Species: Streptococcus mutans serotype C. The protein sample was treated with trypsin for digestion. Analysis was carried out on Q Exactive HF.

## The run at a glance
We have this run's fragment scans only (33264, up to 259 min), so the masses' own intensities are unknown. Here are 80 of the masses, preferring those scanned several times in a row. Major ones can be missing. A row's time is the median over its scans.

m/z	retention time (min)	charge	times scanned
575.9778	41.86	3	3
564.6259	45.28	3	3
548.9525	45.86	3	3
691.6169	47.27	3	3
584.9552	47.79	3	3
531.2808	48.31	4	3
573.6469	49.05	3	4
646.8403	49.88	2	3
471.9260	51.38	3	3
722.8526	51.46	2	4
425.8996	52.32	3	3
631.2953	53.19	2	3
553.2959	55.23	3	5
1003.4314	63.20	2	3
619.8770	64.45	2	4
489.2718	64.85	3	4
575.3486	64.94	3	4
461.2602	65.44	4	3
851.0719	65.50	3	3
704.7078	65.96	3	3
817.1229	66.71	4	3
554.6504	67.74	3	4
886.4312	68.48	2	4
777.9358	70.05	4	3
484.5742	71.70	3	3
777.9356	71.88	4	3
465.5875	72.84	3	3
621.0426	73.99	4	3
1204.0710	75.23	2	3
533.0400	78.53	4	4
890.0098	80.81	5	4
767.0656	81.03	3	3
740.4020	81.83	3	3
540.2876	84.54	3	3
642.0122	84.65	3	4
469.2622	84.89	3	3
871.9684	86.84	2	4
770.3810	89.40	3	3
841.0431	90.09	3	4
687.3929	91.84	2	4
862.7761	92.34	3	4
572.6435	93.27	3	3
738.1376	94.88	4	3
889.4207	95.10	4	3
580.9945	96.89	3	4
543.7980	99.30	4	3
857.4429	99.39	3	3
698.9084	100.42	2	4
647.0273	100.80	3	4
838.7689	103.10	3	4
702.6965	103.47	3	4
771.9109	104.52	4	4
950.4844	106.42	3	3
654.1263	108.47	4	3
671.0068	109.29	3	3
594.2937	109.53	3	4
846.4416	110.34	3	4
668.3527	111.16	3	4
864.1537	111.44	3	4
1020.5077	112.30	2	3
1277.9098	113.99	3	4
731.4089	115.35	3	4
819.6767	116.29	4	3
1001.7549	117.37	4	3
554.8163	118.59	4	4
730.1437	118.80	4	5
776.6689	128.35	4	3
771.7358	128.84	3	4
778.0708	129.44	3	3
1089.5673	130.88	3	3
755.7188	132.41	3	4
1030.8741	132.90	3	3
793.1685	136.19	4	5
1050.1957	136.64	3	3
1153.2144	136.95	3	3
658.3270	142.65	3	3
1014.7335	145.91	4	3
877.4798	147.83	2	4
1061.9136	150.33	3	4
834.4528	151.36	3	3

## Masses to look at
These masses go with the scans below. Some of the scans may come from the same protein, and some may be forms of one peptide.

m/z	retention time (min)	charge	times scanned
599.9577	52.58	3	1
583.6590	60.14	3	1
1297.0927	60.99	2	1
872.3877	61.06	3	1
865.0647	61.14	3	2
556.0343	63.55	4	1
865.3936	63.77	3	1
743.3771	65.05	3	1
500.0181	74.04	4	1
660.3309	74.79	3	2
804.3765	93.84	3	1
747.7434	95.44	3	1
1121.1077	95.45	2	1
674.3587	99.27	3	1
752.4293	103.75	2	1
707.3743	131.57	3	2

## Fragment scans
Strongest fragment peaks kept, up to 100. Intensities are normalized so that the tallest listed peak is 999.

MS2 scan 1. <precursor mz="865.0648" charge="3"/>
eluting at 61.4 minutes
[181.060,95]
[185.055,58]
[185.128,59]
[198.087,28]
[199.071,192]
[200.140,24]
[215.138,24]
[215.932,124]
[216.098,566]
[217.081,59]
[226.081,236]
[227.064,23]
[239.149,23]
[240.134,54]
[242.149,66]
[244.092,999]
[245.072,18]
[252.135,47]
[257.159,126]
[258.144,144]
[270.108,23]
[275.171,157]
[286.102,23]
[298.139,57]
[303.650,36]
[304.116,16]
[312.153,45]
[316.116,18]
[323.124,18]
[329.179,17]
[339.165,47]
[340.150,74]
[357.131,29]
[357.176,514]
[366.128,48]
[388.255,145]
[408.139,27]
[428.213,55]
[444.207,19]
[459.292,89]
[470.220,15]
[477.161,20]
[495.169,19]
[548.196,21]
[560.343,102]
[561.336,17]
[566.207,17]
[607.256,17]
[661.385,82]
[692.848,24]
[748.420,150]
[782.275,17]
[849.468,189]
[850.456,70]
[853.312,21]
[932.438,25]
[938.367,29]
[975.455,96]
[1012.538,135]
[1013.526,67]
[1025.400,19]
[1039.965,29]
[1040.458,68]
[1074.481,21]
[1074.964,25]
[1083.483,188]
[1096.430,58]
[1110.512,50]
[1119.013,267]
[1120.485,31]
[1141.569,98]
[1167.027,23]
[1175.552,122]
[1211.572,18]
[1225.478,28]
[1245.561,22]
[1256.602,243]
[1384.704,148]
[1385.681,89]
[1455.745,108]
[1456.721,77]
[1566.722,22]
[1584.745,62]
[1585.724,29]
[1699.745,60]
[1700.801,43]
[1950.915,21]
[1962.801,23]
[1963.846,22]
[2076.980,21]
Matched peaks: 185.128 = int IA; 199.071 = int SE-H2O; 200.140 = int AK; 216.098 = a2; 217.081 = int SE; 226.081 = b2-H2O; 227.064 = b2-NH3; 242.149 = int LQ; 244.092 = b2; 257.159 = y2-H2O; 258.144 = y2-NH3; 275.171 = y2; 286.102 = int SES-H2O; 304.116 = int SES; 316.116 = int DEA; 329.179 = a3; 339.165 = b3-H2O; 340.150 = b3-NH3; 357.176 = b3; 366.128 = int SYD; 388.255 = y3; 408.139 = int YDE; 428.213 = b4; 444.207 = int DEAK; 459.292 = y4; 495.169 = int ESYD; 560.343 = y5; 661.385 = y6; 692.848 = y12^2; 748.420 = y7; 849.468 = y8; 975.455 = y17^2; 1012.538 = y9; 1039.965 = y18^2; 1040.458 = y18^2 iso1; 1074.481 = y19-H2O^2; 1074.964 = y19-NH3^2; 1083.483 = y19^2; 1110.512 = y20-NH3^2; 1119.013 = y20^2; 1141.569 = y10; 1167.027 = y21-NH3^2; 1175.552 = y21^2; 1256.602 = y11; 1384.704 = y12; 1455.745 = y13; 1584.745 = y14
Proposed peptides:
  NEIASESYDEAKDEYTSTTALQK	0.99
Protein: Large ribosomal subunit protein bL17 (rplQ, Q8DS37)

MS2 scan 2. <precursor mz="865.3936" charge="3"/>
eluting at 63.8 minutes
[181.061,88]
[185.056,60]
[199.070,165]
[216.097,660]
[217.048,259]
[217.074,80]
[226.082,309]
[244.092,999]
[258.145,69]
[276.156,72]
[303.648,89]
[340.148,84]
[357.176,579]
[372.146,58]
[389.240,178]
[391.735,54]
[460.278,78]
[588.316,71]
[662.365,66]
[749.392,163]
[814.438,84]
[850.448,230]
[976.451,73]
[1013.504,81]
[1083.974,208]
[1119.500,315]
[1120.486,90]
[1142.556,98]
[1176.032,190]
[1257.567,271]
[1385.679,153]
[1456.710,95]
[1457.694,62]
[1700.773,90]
Relative to scan 1, the neutral mass is about 0.99 Da heavier. The peaks in common include scan 1's b2 and b3. Moved by the same mass: scan 1's y2 to 276.156, y3 to 389.240, y4 to 460.278, y6 to 662.365, y7 to 749.392.
Matched peaks: 216.097 = a2; 226.082 = b2-H2O; 244.092 = b2; 258.145 = y2-H2O; 276.156 = y2; 340.148 = b3-NH3; 357.176 = b3; 389.240 = y3; 460.278 = y4; 662.365 = y6; 749.392 = y7; 850.448 = y8; 1013.504 = y9; 1083.974 = y19^2; 1119.500 = y20^2; 1142.556 = y10; 1176.032 = y21^2; 1257.567 = y11; 1385.679 = y12; 1456.710 = y13; 1700.773 = y15
Proposed peptides:
  NEIASESYDEAKDEYTSTTALQ(deam)K	0.99
Protein: Large ribosomal subunit protein bL17 (rplQ, Q8DS37)

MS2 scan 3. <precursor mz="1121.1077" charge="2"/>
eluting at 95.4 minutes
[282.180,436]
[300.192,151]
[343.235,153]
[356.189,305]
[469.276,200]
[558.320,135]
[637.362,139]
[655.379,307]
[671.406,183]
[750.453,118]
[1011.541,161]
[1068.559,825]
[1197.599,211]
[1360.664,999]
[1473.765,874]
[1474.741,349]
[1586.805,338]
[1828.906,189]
Matched peaks: 282.180 = b3-H2O; 300.192 = b3; 343.235 = y3; 356.189 = int LGGQ; 558.320 = y6; 637.362 = b7-H2O; 655.379 = b7; 671.406 = y7; 750.453 = b8-H2O; 1011.541 = y10; 1068.559 = y11; 1197.599 = y12; 1360.664 = y13; 1473.765 = y14
Proposed peptides:
  ISVLGGQIIYEGPNELSGAPVK	0.90
Protein: UDP-N-acetylglucosamine 1-carboxyvinyltransferase 2 (murA2, Q8DT24)

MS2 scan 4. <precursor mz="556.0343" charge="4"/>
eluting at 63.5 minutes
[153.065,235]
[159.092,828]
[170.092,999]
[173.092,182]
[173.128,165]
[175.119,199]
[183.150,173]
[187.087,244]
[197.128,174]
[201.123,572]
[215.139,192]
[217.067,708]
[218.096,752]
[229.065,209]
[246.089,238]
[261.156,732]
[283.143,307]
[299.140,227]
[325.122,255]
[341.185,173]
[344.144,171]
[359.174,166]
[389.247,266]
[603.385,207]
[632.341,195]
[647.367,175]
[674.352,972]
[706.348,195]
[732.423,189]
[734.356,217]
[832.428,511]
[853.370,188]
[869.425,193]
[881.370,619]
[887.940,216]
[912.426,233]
Matched peaks: 218.096 = a2; 229.065 = b2-NH3; 246.089 = b2; 261.156 = y2; 359.174 = b3; 389.247 = y3; 603.385 = y5; 732.423 = y6; 832.428 = y14^2; 887.940 = y15-NH3^2
Proposed peptides:
  NMLAQDDSLKIEMETIKNK	0.90
Protein: Chromosomal replication initiator protein DnaA (dnaA, Q8DWN9)

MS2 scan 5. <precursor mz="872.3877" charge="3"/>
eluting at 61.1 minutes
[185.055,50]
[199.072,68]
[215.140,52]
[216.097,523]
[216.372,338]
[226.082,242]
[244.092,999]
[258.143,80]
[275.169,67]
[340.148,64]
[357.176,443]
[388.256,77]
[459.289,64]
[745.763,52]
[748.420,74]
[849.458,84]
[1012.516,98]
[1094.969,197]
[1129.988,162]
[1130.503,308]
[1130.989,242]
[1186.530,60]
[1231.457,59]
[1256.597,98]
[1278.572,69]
Matched peaks: 216.097 = a2; 226.082 = b2-H2O; 244.092 = b2; 258.143 = y2-NH3; 275.169 = y2; 340.148 = b3-NH3; 357.176 = b3; 388.256 = y3; 459.289 = y4; 748.420 = y7; 849.458 = y8; 1012.516 = y9; 1129.988 = y20^2; 1186.530 = y21^2; 1231.457 = b11; 1256.597 = y11
Proposed peptides:
  NEIASESYDEAKDEYTSTTALQK plus a sodium ion in place of a proton (+21.982 Da), site not determined	0.40
  other	0.60
Protein: Large ribosomal subunit protein bL17 (rplQ, Q8DS37), if the peptide is right

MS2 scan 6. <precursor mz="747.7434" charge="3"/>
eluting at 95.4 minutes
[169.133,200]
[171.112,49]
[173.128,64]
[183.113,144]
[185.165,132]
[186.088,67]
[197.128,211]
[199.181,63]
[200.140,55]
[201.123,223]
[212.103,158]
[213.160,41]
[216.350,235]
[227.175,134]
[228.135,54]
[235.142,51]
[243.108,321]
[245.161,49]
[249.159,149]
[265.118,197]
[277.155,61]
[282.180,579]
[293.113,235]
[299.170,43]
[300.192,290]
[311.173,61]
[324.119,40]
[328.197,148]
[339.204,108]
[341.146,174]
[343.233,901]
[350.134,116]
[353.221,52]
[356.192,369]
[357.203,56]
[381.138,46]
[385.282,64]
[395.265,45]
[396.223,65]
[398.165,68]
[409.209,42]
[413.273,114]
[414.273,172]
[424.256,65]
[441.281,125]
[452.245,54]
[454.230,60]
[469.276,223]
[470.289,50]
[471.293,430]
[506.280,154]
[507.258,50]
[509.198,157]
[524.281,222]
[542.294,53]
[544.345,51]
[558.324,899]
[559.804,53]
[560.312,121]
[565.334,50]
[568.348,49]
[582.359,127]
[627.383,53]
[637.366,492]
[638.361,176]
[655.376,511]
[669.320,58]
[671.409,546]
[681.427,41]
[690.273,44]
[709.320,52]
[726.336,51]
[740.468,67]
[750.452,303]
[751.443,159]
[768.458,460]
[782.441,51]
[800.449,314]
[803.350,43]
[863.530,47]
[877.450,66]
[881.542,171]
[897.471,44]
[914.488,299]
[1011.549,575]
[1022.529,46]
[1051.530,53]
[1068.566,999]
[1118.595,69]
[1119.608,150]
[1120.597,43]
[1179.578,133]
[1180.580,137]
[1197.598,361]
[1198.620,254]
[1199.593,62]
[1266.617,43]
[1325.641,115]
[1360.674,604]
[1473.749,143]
The same neutral mass as scan 3, at another charge and at about the same time. Recurring here: scan 3's y3, y6, y7, y10, y11, y12, y13 and y14.
Matched peaks: 169.133 = int PV-CO; 171.112 = int LG; 173.128 = a2; 183.113 = b2-H2O; 185.165 = int VL-CO; 186.088 = int GQ; 197.128 = int PV; 199.181 = int II-CO; 201.123 = b2; 212.103 = int PN; 213.160 = int VL; 227.175 = int II; 228.135 = int LGG; 243.108 = int GGQ; 249.159 = int IY-CO; 265.118 = int YE-CO; 277.155 = int IY; 282.180 = b3-H2O; 293.113 = int YE; 299.170 = int GQI; 300.192 = b3; 341.146 = int PNE; 343.233 = y3; 350.134 = int YEG; 356.192 = int LGGQ; 385.282 = a4; 395.265 = b4-H2O; 398.165 = int EGPN; 413.273 = b4; 414.273 = y4; 454.230 = int PNEL; 470.289 = b5; 471.293 = y5; 506.280 = y10^2; 558.324 = y6; 627.383 = a7; 637.366 = b7-H2O; 655.376 = b7; 671.409 = y7; 740.468 = a8; 750.452 = b8-H2O; 751.443 = b8-NH3; 768.458 = b8; 782.441 = y8-H2O; 800.449 = y8; 863.530 = b9-H2O; 877.450 = y17-H2O^2; 881.542 = b9; 897.471 = y9-NH3; 914.488 = y9; 1011.549 = y10; 1051.530 = y11-NH3; 1068.566 = y11; 1180.580 = y12-NH3; 1197.598 = y12; 1360.674 = y13; 1473.749 = y14
Proposed peptides:
  ISVLGGQIIYEGPNELSGAPVK	0.99
Protein: UDP-N-acetylglucosamine 1-carboxyvinyltransferase 2 (murA2, Q8DT24)

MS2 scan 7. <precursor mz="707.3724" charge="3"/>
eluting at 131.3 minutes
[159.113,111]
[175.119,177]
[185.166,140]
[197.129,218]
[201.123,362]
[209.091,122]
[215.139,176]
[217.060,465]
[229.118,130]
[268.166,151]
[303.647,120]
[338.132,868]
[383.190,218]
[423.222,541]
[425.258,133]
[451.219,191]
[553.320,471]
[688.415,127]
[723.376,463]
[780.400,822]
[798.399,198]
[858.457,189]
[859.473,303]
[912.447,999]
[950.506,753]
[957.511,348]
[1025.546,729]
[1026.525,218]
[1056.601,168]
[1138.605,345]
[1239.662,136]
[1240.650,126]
Matched peaks: 175.119 = y1; 197.129 = int TL-H2O; 201.123 = int ID-CO; 209.091 = b2-H2O; 215.139 = int TL; 229.118 = int ID; 338.132 = b3-H2O; 425.258 = y3; 451.219 = b4-H2O; 553.320 = y5; 798.399 = y7; 912.447 = y8; 1025.546 = y9; 1138.605 = y10; 1239.662 = y11
Proposed peptides:
  EPEIIDIATLLNNMGAHIR	0.90
Protein: UDP-N-acetylglucosamine 1-carboxyvinyltransferase 2 (murA2, Q8DT24)

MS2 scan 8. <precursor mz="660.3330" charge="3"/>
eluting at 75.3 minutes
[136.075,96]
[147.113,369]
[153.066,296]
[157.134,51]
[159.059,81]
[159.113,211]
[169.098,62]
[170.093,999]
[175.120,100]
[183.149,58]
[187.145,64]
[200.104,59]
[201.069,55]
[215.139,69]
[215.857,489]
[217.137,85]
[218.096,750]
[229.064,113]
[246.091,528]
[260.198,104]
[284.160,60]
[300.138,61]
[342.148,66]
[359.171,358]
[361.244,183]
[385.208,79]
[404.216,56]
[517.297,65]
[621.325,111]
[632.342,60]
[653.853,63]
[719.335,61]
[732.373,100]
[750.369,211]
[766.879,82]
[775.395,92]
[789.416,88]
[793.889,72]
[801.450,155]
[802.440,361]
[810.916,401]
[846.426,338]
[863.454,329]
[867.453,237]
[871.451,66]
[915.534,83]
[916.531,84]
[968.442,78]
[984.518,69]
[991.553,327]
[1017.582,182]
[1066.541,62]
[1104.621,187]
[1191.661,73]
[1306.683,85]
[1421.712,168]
Compared with scan 4, the neutral mass is about 242.13 Da lighter. Shared peaks include scan 4's b2 and b3. Shifted by that mass: that scan's y3 to 147.113 (y1 here), y5 to 361.244 (y3 here).
Matched peaks: 147.113 = y1; 187.145 = int TI-CO; 200.104 = int AQ; 215.139 = int TI; 218.096 = a2; 229.064 = b2-NH3; 246.091 = b2; 260.198 = y2; 342.148 = b3-NH3; 359.171 = b3; 361.244 = y3; 621.325 = y5; 653.853 = y11^2; 732.373 = y6-H2O; 750.369 = y6; 766.879 = y13-NH3^2; 775.395 = y13^2; 810.916 = y14^2; 846.426 = y7-NH3; 863.454 = y7; 867.453 = y15^2; 991.553 = y8; 1104.621 = y9; 1191.661 = y10; 1306.683 = y11; 1421.712 = y12
Proposed peptides:
  NMLAQDDSLKIEMETIK	0.99
Protein: Chromosomal replication initiator protein DnaA (dnaA, Q8DWN9)

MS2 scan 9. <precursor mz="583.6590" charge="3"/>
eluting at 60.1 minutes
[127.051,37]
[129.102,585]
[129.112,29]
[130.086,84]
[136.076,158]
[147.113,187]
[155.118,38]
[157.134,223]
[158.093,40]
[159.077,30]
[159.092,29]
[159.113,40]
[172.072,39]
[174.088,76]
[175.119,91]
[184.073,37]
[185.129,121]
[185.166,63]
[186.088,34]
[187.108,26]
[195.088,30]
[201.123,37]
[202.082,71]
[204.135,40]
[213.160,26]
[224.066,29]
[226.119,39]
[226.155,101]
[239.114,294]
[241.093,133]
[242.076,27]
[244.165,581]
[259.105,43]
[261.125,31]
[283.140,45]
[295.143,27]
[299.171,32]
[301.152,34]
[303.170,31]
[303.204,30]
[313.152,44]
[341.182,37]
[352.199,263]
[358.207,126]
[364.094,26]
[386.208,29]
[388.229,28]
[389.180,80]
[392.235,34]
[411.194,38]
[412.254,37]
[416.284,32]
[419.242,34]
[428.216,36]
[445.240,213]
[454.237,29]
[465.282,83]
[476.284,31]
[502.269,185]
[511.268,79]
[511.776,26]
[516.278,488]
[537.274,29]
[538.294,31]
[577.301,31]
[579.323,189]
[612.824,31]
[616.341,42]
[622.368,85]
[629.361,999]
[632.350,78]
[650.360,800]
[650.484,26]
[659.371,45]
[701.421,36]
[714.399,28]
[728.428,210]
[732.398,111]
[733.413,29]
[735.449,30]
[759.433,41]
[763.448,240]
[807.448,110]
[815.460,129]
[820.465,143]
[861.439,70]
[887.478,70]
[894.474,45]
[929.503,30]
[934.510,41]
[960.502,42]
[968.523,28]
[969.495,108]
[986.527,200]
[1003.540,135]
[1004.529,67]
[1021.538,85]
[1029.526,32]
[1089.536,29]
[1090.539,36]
Matched peaks: 129.102 = y1-H2O; 130.086 = y1-NH3; 147.113 = y1; 157.134 = int AI-CO; 158.093 = int NA-CO; 159.077 = int AS; 159.113 = int SV-CO; 172.072 = int GN; 174.088 = int NS-CO; 184.073 = int NS-H2O; 185.129 = int AI; 185.166 = int VL-CO; 186.088 = int NA; 187.108 = int SV; 202.082 = int NS; 213.160 = int VL; 226.155 = y2-H2O; 239.114 = b2; 241.093 = int GNS-H2O; 244.165 = y2; 259.105 = int GNS; 283.140 = int NSV-H2O; 299.171 = int LNA; 301.152 = int NSV; 341.182 = y3-NH3; 352.199 = b3; 358.207 = y3; 412.254 = int LLNA; 428.216 = y4-NH3; 445.240 = y4; 465.282 = b4; 502.269 = b10-H2O^2; 516.278 = y5; 579.323 = b5; 622.368 = a6; 629.361 = y6; 632.350 = b6-H2O; 650.360 = b6; 728.428 = y7; 735.449 = a7; 763.448 = b7; 815.460 = y8; 820.465 = b8; 929.503 = y9; 934.510 = b9; 968.523 = y10-H2O; 969.495 = y10-NH3; 986.527 = y10; 1003.540 = b10-H2O; 1021.538 = b10
Proposed peptides:
  THLLNAIGNSVLASNPK	0.99
Protein: Chromosomal replication initiator protein DnaA (dnaA, Q8DWN9)
Apparently also in the isolation window: KVPYQLIVGDKEVESGTVNVR, 4+, precursor 583.33. Ions: 175.119 = y1; 388.229 = y3; 616.341 = b5; 732.398 = y7; 861.439 = y8

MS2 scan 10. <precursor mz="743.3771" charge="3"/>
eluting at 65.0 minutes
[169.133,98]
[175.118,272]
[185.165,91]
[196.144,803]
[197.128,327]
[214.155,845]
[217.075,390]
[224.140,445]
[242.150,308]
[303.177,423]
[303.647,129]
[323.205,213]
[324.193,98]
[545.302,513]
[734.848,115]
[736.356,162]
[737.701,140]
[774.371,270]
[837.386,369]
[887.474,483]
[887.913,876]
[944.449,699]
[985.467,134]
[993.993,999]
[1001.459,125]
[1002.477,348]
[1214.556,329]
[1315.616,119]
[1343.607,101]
Matched peaks: 175.118 = y1; 214.155 = a2; 224.140 = b2-H2O; 242.150 = b2; 303.177 = y2; 323.205 = b3-H2O; 324.193 = b3-NH3; 545.302 = y4; 736.356 = y12^2; 737.701 = precursor-NH3^3; 774.371 = y6; 837.386 = y14^2; 887.474 = y7; 887.913 = y15^2; 944.449 = y16^2; 985.467 = y8-NH3; 993.993 = y17^2; 1002.477 = y8; 1214.556 = y10; 1315.616 = y11
Proposed peptides:
  QIVLTSDRTPDDLNDLEQR	0.99
Protein: Chromosomal replication initiator protein DnaA (dnaA, Q8DWN9)

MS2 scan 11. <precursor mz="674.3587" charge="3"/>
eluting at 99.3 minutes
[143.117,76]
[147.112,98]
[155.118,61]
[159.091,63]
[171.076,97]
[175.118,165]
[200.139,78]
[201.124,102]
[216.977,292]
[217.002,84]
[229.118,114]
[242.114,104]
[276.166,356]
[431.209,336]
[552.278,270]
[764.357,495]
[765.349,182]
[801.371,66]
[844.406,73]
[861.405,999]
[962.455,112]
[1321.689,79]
Matched peaks: 159.091 = immonium W; 175.118 = y1; 201.124 = int TV; 276.166 = b2; 431.209 = y7^2; 552.278 = y4; 764.357 = y6; 861.405 = y7; 962.455 = y8
Proposed peptides:
  FKWGLTVNITPPDFETR	0.90
Protein: Chromosomal replication initiator protein DnaA (dnaA, Q8DWN9)

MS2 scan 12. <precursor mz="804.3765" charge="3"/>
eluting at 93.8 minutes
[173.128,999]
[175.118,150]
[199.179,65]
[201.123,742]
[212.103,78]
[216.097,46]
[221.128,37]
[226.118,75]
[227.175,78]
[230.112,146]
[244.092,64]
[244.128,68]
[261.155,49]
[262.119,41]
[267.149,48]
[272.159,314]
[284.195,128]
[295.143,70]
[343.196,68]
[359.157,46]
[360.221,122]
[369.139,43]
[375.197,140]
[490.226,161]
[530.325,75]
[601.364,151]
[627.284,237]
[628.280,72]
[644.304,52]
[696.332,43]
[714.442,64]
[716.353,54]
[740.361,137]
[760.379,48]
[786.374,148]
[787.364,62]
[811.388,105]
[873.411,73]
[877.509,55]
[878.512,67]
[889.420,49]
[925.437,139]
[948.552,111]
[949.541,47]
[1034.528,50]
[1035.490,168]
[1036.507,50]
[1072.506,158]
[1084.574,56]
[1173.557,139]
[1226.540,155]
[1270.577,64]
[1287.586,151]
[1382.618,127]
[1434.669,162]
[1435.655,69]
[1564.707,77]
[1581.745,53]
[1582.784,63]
Matched peaks: 173.128 = a2; 201.123 = b2; 212.103 = int TQ-H2O; 216.097 = int NT; 230.112 = int TQ; 244.128 = y2-NH3; 261.155 = y2; 262.119 = int FN; 267.149 = int FF-CO; 272.159 = b3; 295.143 = int FF; 343.196 = b4; 359.157 = int TQE; 375.197 = y3; 490.226 = y4; 627.284 = y5; 644.304 = y11^2; 740.361 = y6; 925.437 = y8; 1072.506 = y9; 1173.557 = y10; 1270.577 = y11-NH3; 1287.586 = y11; 1434.669 = y12; 1564.707 = y13-NH3; 1581.745 = y13
Proposed peptides:
  SLAATQEEFFNTFNALHDNNK	0.99
Protein: Chromosomal replication initiator protein DnaA (dnaA, Q8DWN9)

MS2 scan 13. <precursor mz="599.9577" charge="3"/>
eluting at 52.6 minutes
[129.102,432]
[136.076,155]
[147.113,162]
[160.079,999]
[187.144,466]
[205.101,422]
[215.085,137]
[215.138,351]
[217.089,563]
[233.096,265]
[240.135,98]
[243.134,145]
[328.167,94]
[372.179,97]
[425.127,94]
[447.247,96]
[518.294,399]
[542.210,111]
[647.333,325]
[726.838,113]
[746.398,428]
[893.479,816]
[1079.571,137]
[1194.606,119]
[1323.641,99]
Matched peaks: 129.102 = y1-H2O; 147.113 = y1; 187.144 = int TI-CO; 205.101 = a2; 215.085 = b2-H2O; 215.138 = int TI; 233.096 = b2; 243.134 = int IE; 328.167 = b3-H2O; 372.179 = int IEE; 447.247 = y7^2; 518.294 = y4; 647.333 = y5; 726.838 = y12^2; 746.398 = y6; 893.479 = y7; 1079.571 = y9; 1194.606 = y10; 1323.641 = y11
Proposed peptides:
  MTIEEDSVFVEKQDK	0.99
Protein: UDP-N-acetylglucosamine 1-carboxyvinyltransferase 2 (murA2, Q8DT24)

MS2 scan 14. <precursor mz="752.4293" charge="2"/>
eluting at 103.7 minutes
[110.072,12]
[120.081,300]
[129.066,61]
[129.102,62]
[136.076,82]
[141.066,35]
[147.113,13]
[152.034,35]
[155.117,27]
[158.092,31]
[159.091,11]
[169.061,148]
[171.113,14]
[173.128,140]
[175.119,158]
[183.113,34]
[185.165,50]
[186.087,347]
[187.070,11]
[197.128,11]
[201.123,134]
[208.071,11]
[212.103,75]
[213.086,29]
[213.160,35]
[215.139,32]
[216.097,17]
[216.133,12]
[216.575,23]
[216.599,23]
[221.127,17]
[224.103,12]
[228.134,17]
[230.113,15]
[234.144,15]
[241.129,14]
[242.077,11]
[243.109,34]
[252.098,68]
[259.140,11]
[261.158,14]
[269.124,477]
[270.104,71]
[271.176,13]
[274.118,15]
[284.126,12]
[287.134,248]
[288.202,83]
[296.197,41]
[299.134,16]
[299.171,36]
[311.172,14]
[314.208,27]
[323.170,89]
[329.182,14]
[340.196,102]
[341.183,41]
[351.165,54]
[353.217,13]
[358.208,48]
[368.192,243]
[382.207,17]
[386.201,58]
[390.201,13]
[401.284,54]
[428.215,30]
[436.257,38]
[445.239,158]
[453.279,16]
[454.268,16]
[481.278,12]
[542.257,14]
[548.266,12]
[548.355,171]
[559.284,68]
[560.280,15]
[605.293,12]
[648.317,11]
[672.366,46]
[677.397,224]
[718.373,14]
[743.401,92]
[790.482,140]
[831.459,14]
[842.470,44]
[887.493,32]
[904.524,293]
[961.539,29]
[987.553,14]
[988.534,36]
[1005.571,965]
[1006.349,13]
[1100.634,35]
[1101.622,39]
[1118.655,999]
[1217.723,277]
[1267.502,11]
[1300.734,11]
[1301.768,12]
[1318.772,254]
Matched peaks: 120.081 = immonium F; 158.092 = a2; 169.061 = b2-NH3; 173.128 = int TV-CO; 175.119 = y1; 183.113 = int TV-H2O; 185.165 = int VI-CO; 186.087 = b2; 197.128 = int IT-H2O; 201.123 = int TV; 212.103 = int QT-H2O; 213.160 = int VI; 215.139 = int IT; 216.097 = int TN; 228.134 = int NI; 230.113 = int QT; 259.140 = a3; 261.158 = int FI; 269.124 = b3-H2O; 271.176 = y2-NH3; 287.134 = b3; 288.202 = y2; 296.197 = int TVI-H2O; 311.172 = int QTV-H2O; 314.208 = int TVI; 329.182 = int QTV; 358.208 = a4; 368.192 = b4-H2O; 386.201 = b4; 390.201 = int IEF; 401.284 = y3; 481.278 = b5-H2O; 548.355 = y4; 677.397 = y5; 790.482 = y6; 887.493 = y7-NH3; 904.524 = y7; 987.553 = y8-H2O; 1005.571 = y8; 1101.622 = y9-NH3; 1118.655 = y9; 1217.723 = y10; 1318.772 = y11
Proposed peptides:
  GQTVITNIEFILR	0.99
Protein: UDP-N-acetylglucosamine 1-carboxyvinyltransferase 2 (murA2, Q8DT24)

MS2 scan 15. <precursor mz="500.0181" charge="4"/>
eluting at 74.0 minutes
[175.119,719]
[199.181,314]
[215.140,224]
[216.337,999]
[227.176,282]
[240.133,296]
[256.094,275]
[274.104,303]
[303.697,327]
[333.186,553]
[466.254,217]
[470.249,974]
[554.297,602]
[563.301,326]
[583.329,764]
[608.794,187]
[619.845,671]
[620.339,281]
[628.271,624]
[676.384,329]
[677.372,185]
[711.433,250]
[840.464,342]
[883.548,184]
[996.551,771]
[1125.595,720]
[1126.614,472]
Matched peaks: 175.119 = y1; 199.181 = int II-CO; 227.176 = int II; 274.104 = int GTD; 333.186 = y3; 470.249 = y4; 554.297 = y10-H2O^2; 563.301 = y10^2; 583.329 = y5; 619.845 = y11^2; 628.271 = b7-H2O; 676.384 = y12^2; 840.464 = y7; 996.551 = y9; 1125.595 = y10
Proposed peptides:
  GAGTDMIIIEGVEKLHGTR	0.99
Protein: UDP-N-acetylglucosamine 1-carboxyvinyltransferase 2 (murA2, Q8DT24)

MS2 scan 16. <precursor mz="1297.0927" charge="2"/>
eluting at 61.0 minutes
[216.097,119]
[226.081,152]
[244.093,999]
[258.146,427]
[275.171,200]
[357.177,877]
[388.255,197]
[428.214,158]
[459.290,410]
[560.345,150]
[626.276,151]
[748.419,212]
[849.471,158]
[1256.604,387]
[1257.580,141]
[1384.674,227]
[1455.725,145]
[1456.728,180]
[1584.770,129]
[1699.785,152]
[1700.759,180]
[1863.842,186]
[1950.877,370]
The same neutral mass as scan 1, in a different charge state and at about the same time. The peaks in common include that scan's y4, y5, y7, y8, y11, y12, y13 and y14.
Matched peaks: 216.097 = a2; 226.081 = b2-H2O; 244.093 = b2; 258.146 = y2-NH3; 275.171 = y2; 357.177 = b3; 388.255 = y3; 428.214 = b4; 459.290 = y4; 560.345 = y5; 626.276 = b6-H2O; 748.419 = y7; 849.471 = y8; 1256.604 = y11; 1384.674 = y12; 1455.725 = y13; 1456.728 = y13 iso1; 1584.770 = y14; 1699.785 = y15
Proposed peptides:
  NEIASESYDEAKDEYTSTTALQK	0.99
Protein: Large ribosomal subunit protein bL17 (rplQ, Q8DS37)

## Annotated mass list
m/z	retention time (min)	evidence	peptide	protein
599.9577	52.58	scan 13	MTIEEDSVFVEKQDK	murA2
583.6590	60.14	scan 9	THLLNAIGNSVLASNPK	dnaA
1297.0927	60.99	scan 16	NEIASESYDEAKDEYTSTTALQK	rplQ
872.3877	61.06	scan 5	NEIASESYDEAKDEYTSTTALQK plus a sodium ion in place of a proton (+21.982 Da), site not determined (only a guess)	rplQ, if the peptide is right
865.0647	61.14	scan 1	NEIASESYDEAKDEYTSTTALQK	rplQ
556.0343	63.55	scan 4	NMLAQDDSLKIEMETIKNK	dnaA
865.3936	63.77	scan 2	NEIASESYDEAKDEYTSTTALQ(deam)K	rplQ
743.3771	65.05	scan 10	QIVLTSDRTPDDLNDLEQR	dnaA
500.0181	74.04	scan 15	GAGTDMIIIEGVEKLHGTR	murA2
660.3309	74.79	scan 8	NMLAQDDSLKIEMETIK	dnaA
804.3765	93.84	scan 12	SLAATQEEFFNTFNALHDNNK	dnaA
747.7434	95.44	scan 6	ISVLGGQIIYEGPNELSGAPVK	murA2
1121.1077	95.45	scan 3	ISVLGGQIIYEGPNELSGAPVK	murA2
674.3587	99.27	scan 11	FKWGLTVNITPPDFETR	dnaA
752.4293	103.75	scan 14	GQTVITNIEFILR	murA2
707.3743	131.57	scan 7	EPEIIDIATLLNNMGAHIR	murA2

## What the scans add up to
- Scans 3, 6, 7, 13, 14 and 15: 5 peptides of UDP-N-acetylglucosamine 1-carboxyvinyltransferase 2 (murA2, Q8DT24). These scans cover residues 190-227, 275-289, 346-367 and 386-398 of its 419 residues.
- Scans 4, 8, 9, 10, 11 and 12: 6 peptides of Chromosomal replication initiator protein DnaA (dnaA, Q8DWN9). These scans cover residues 159-175, 224-263, 268-284 and 432-450 of its 452 residues.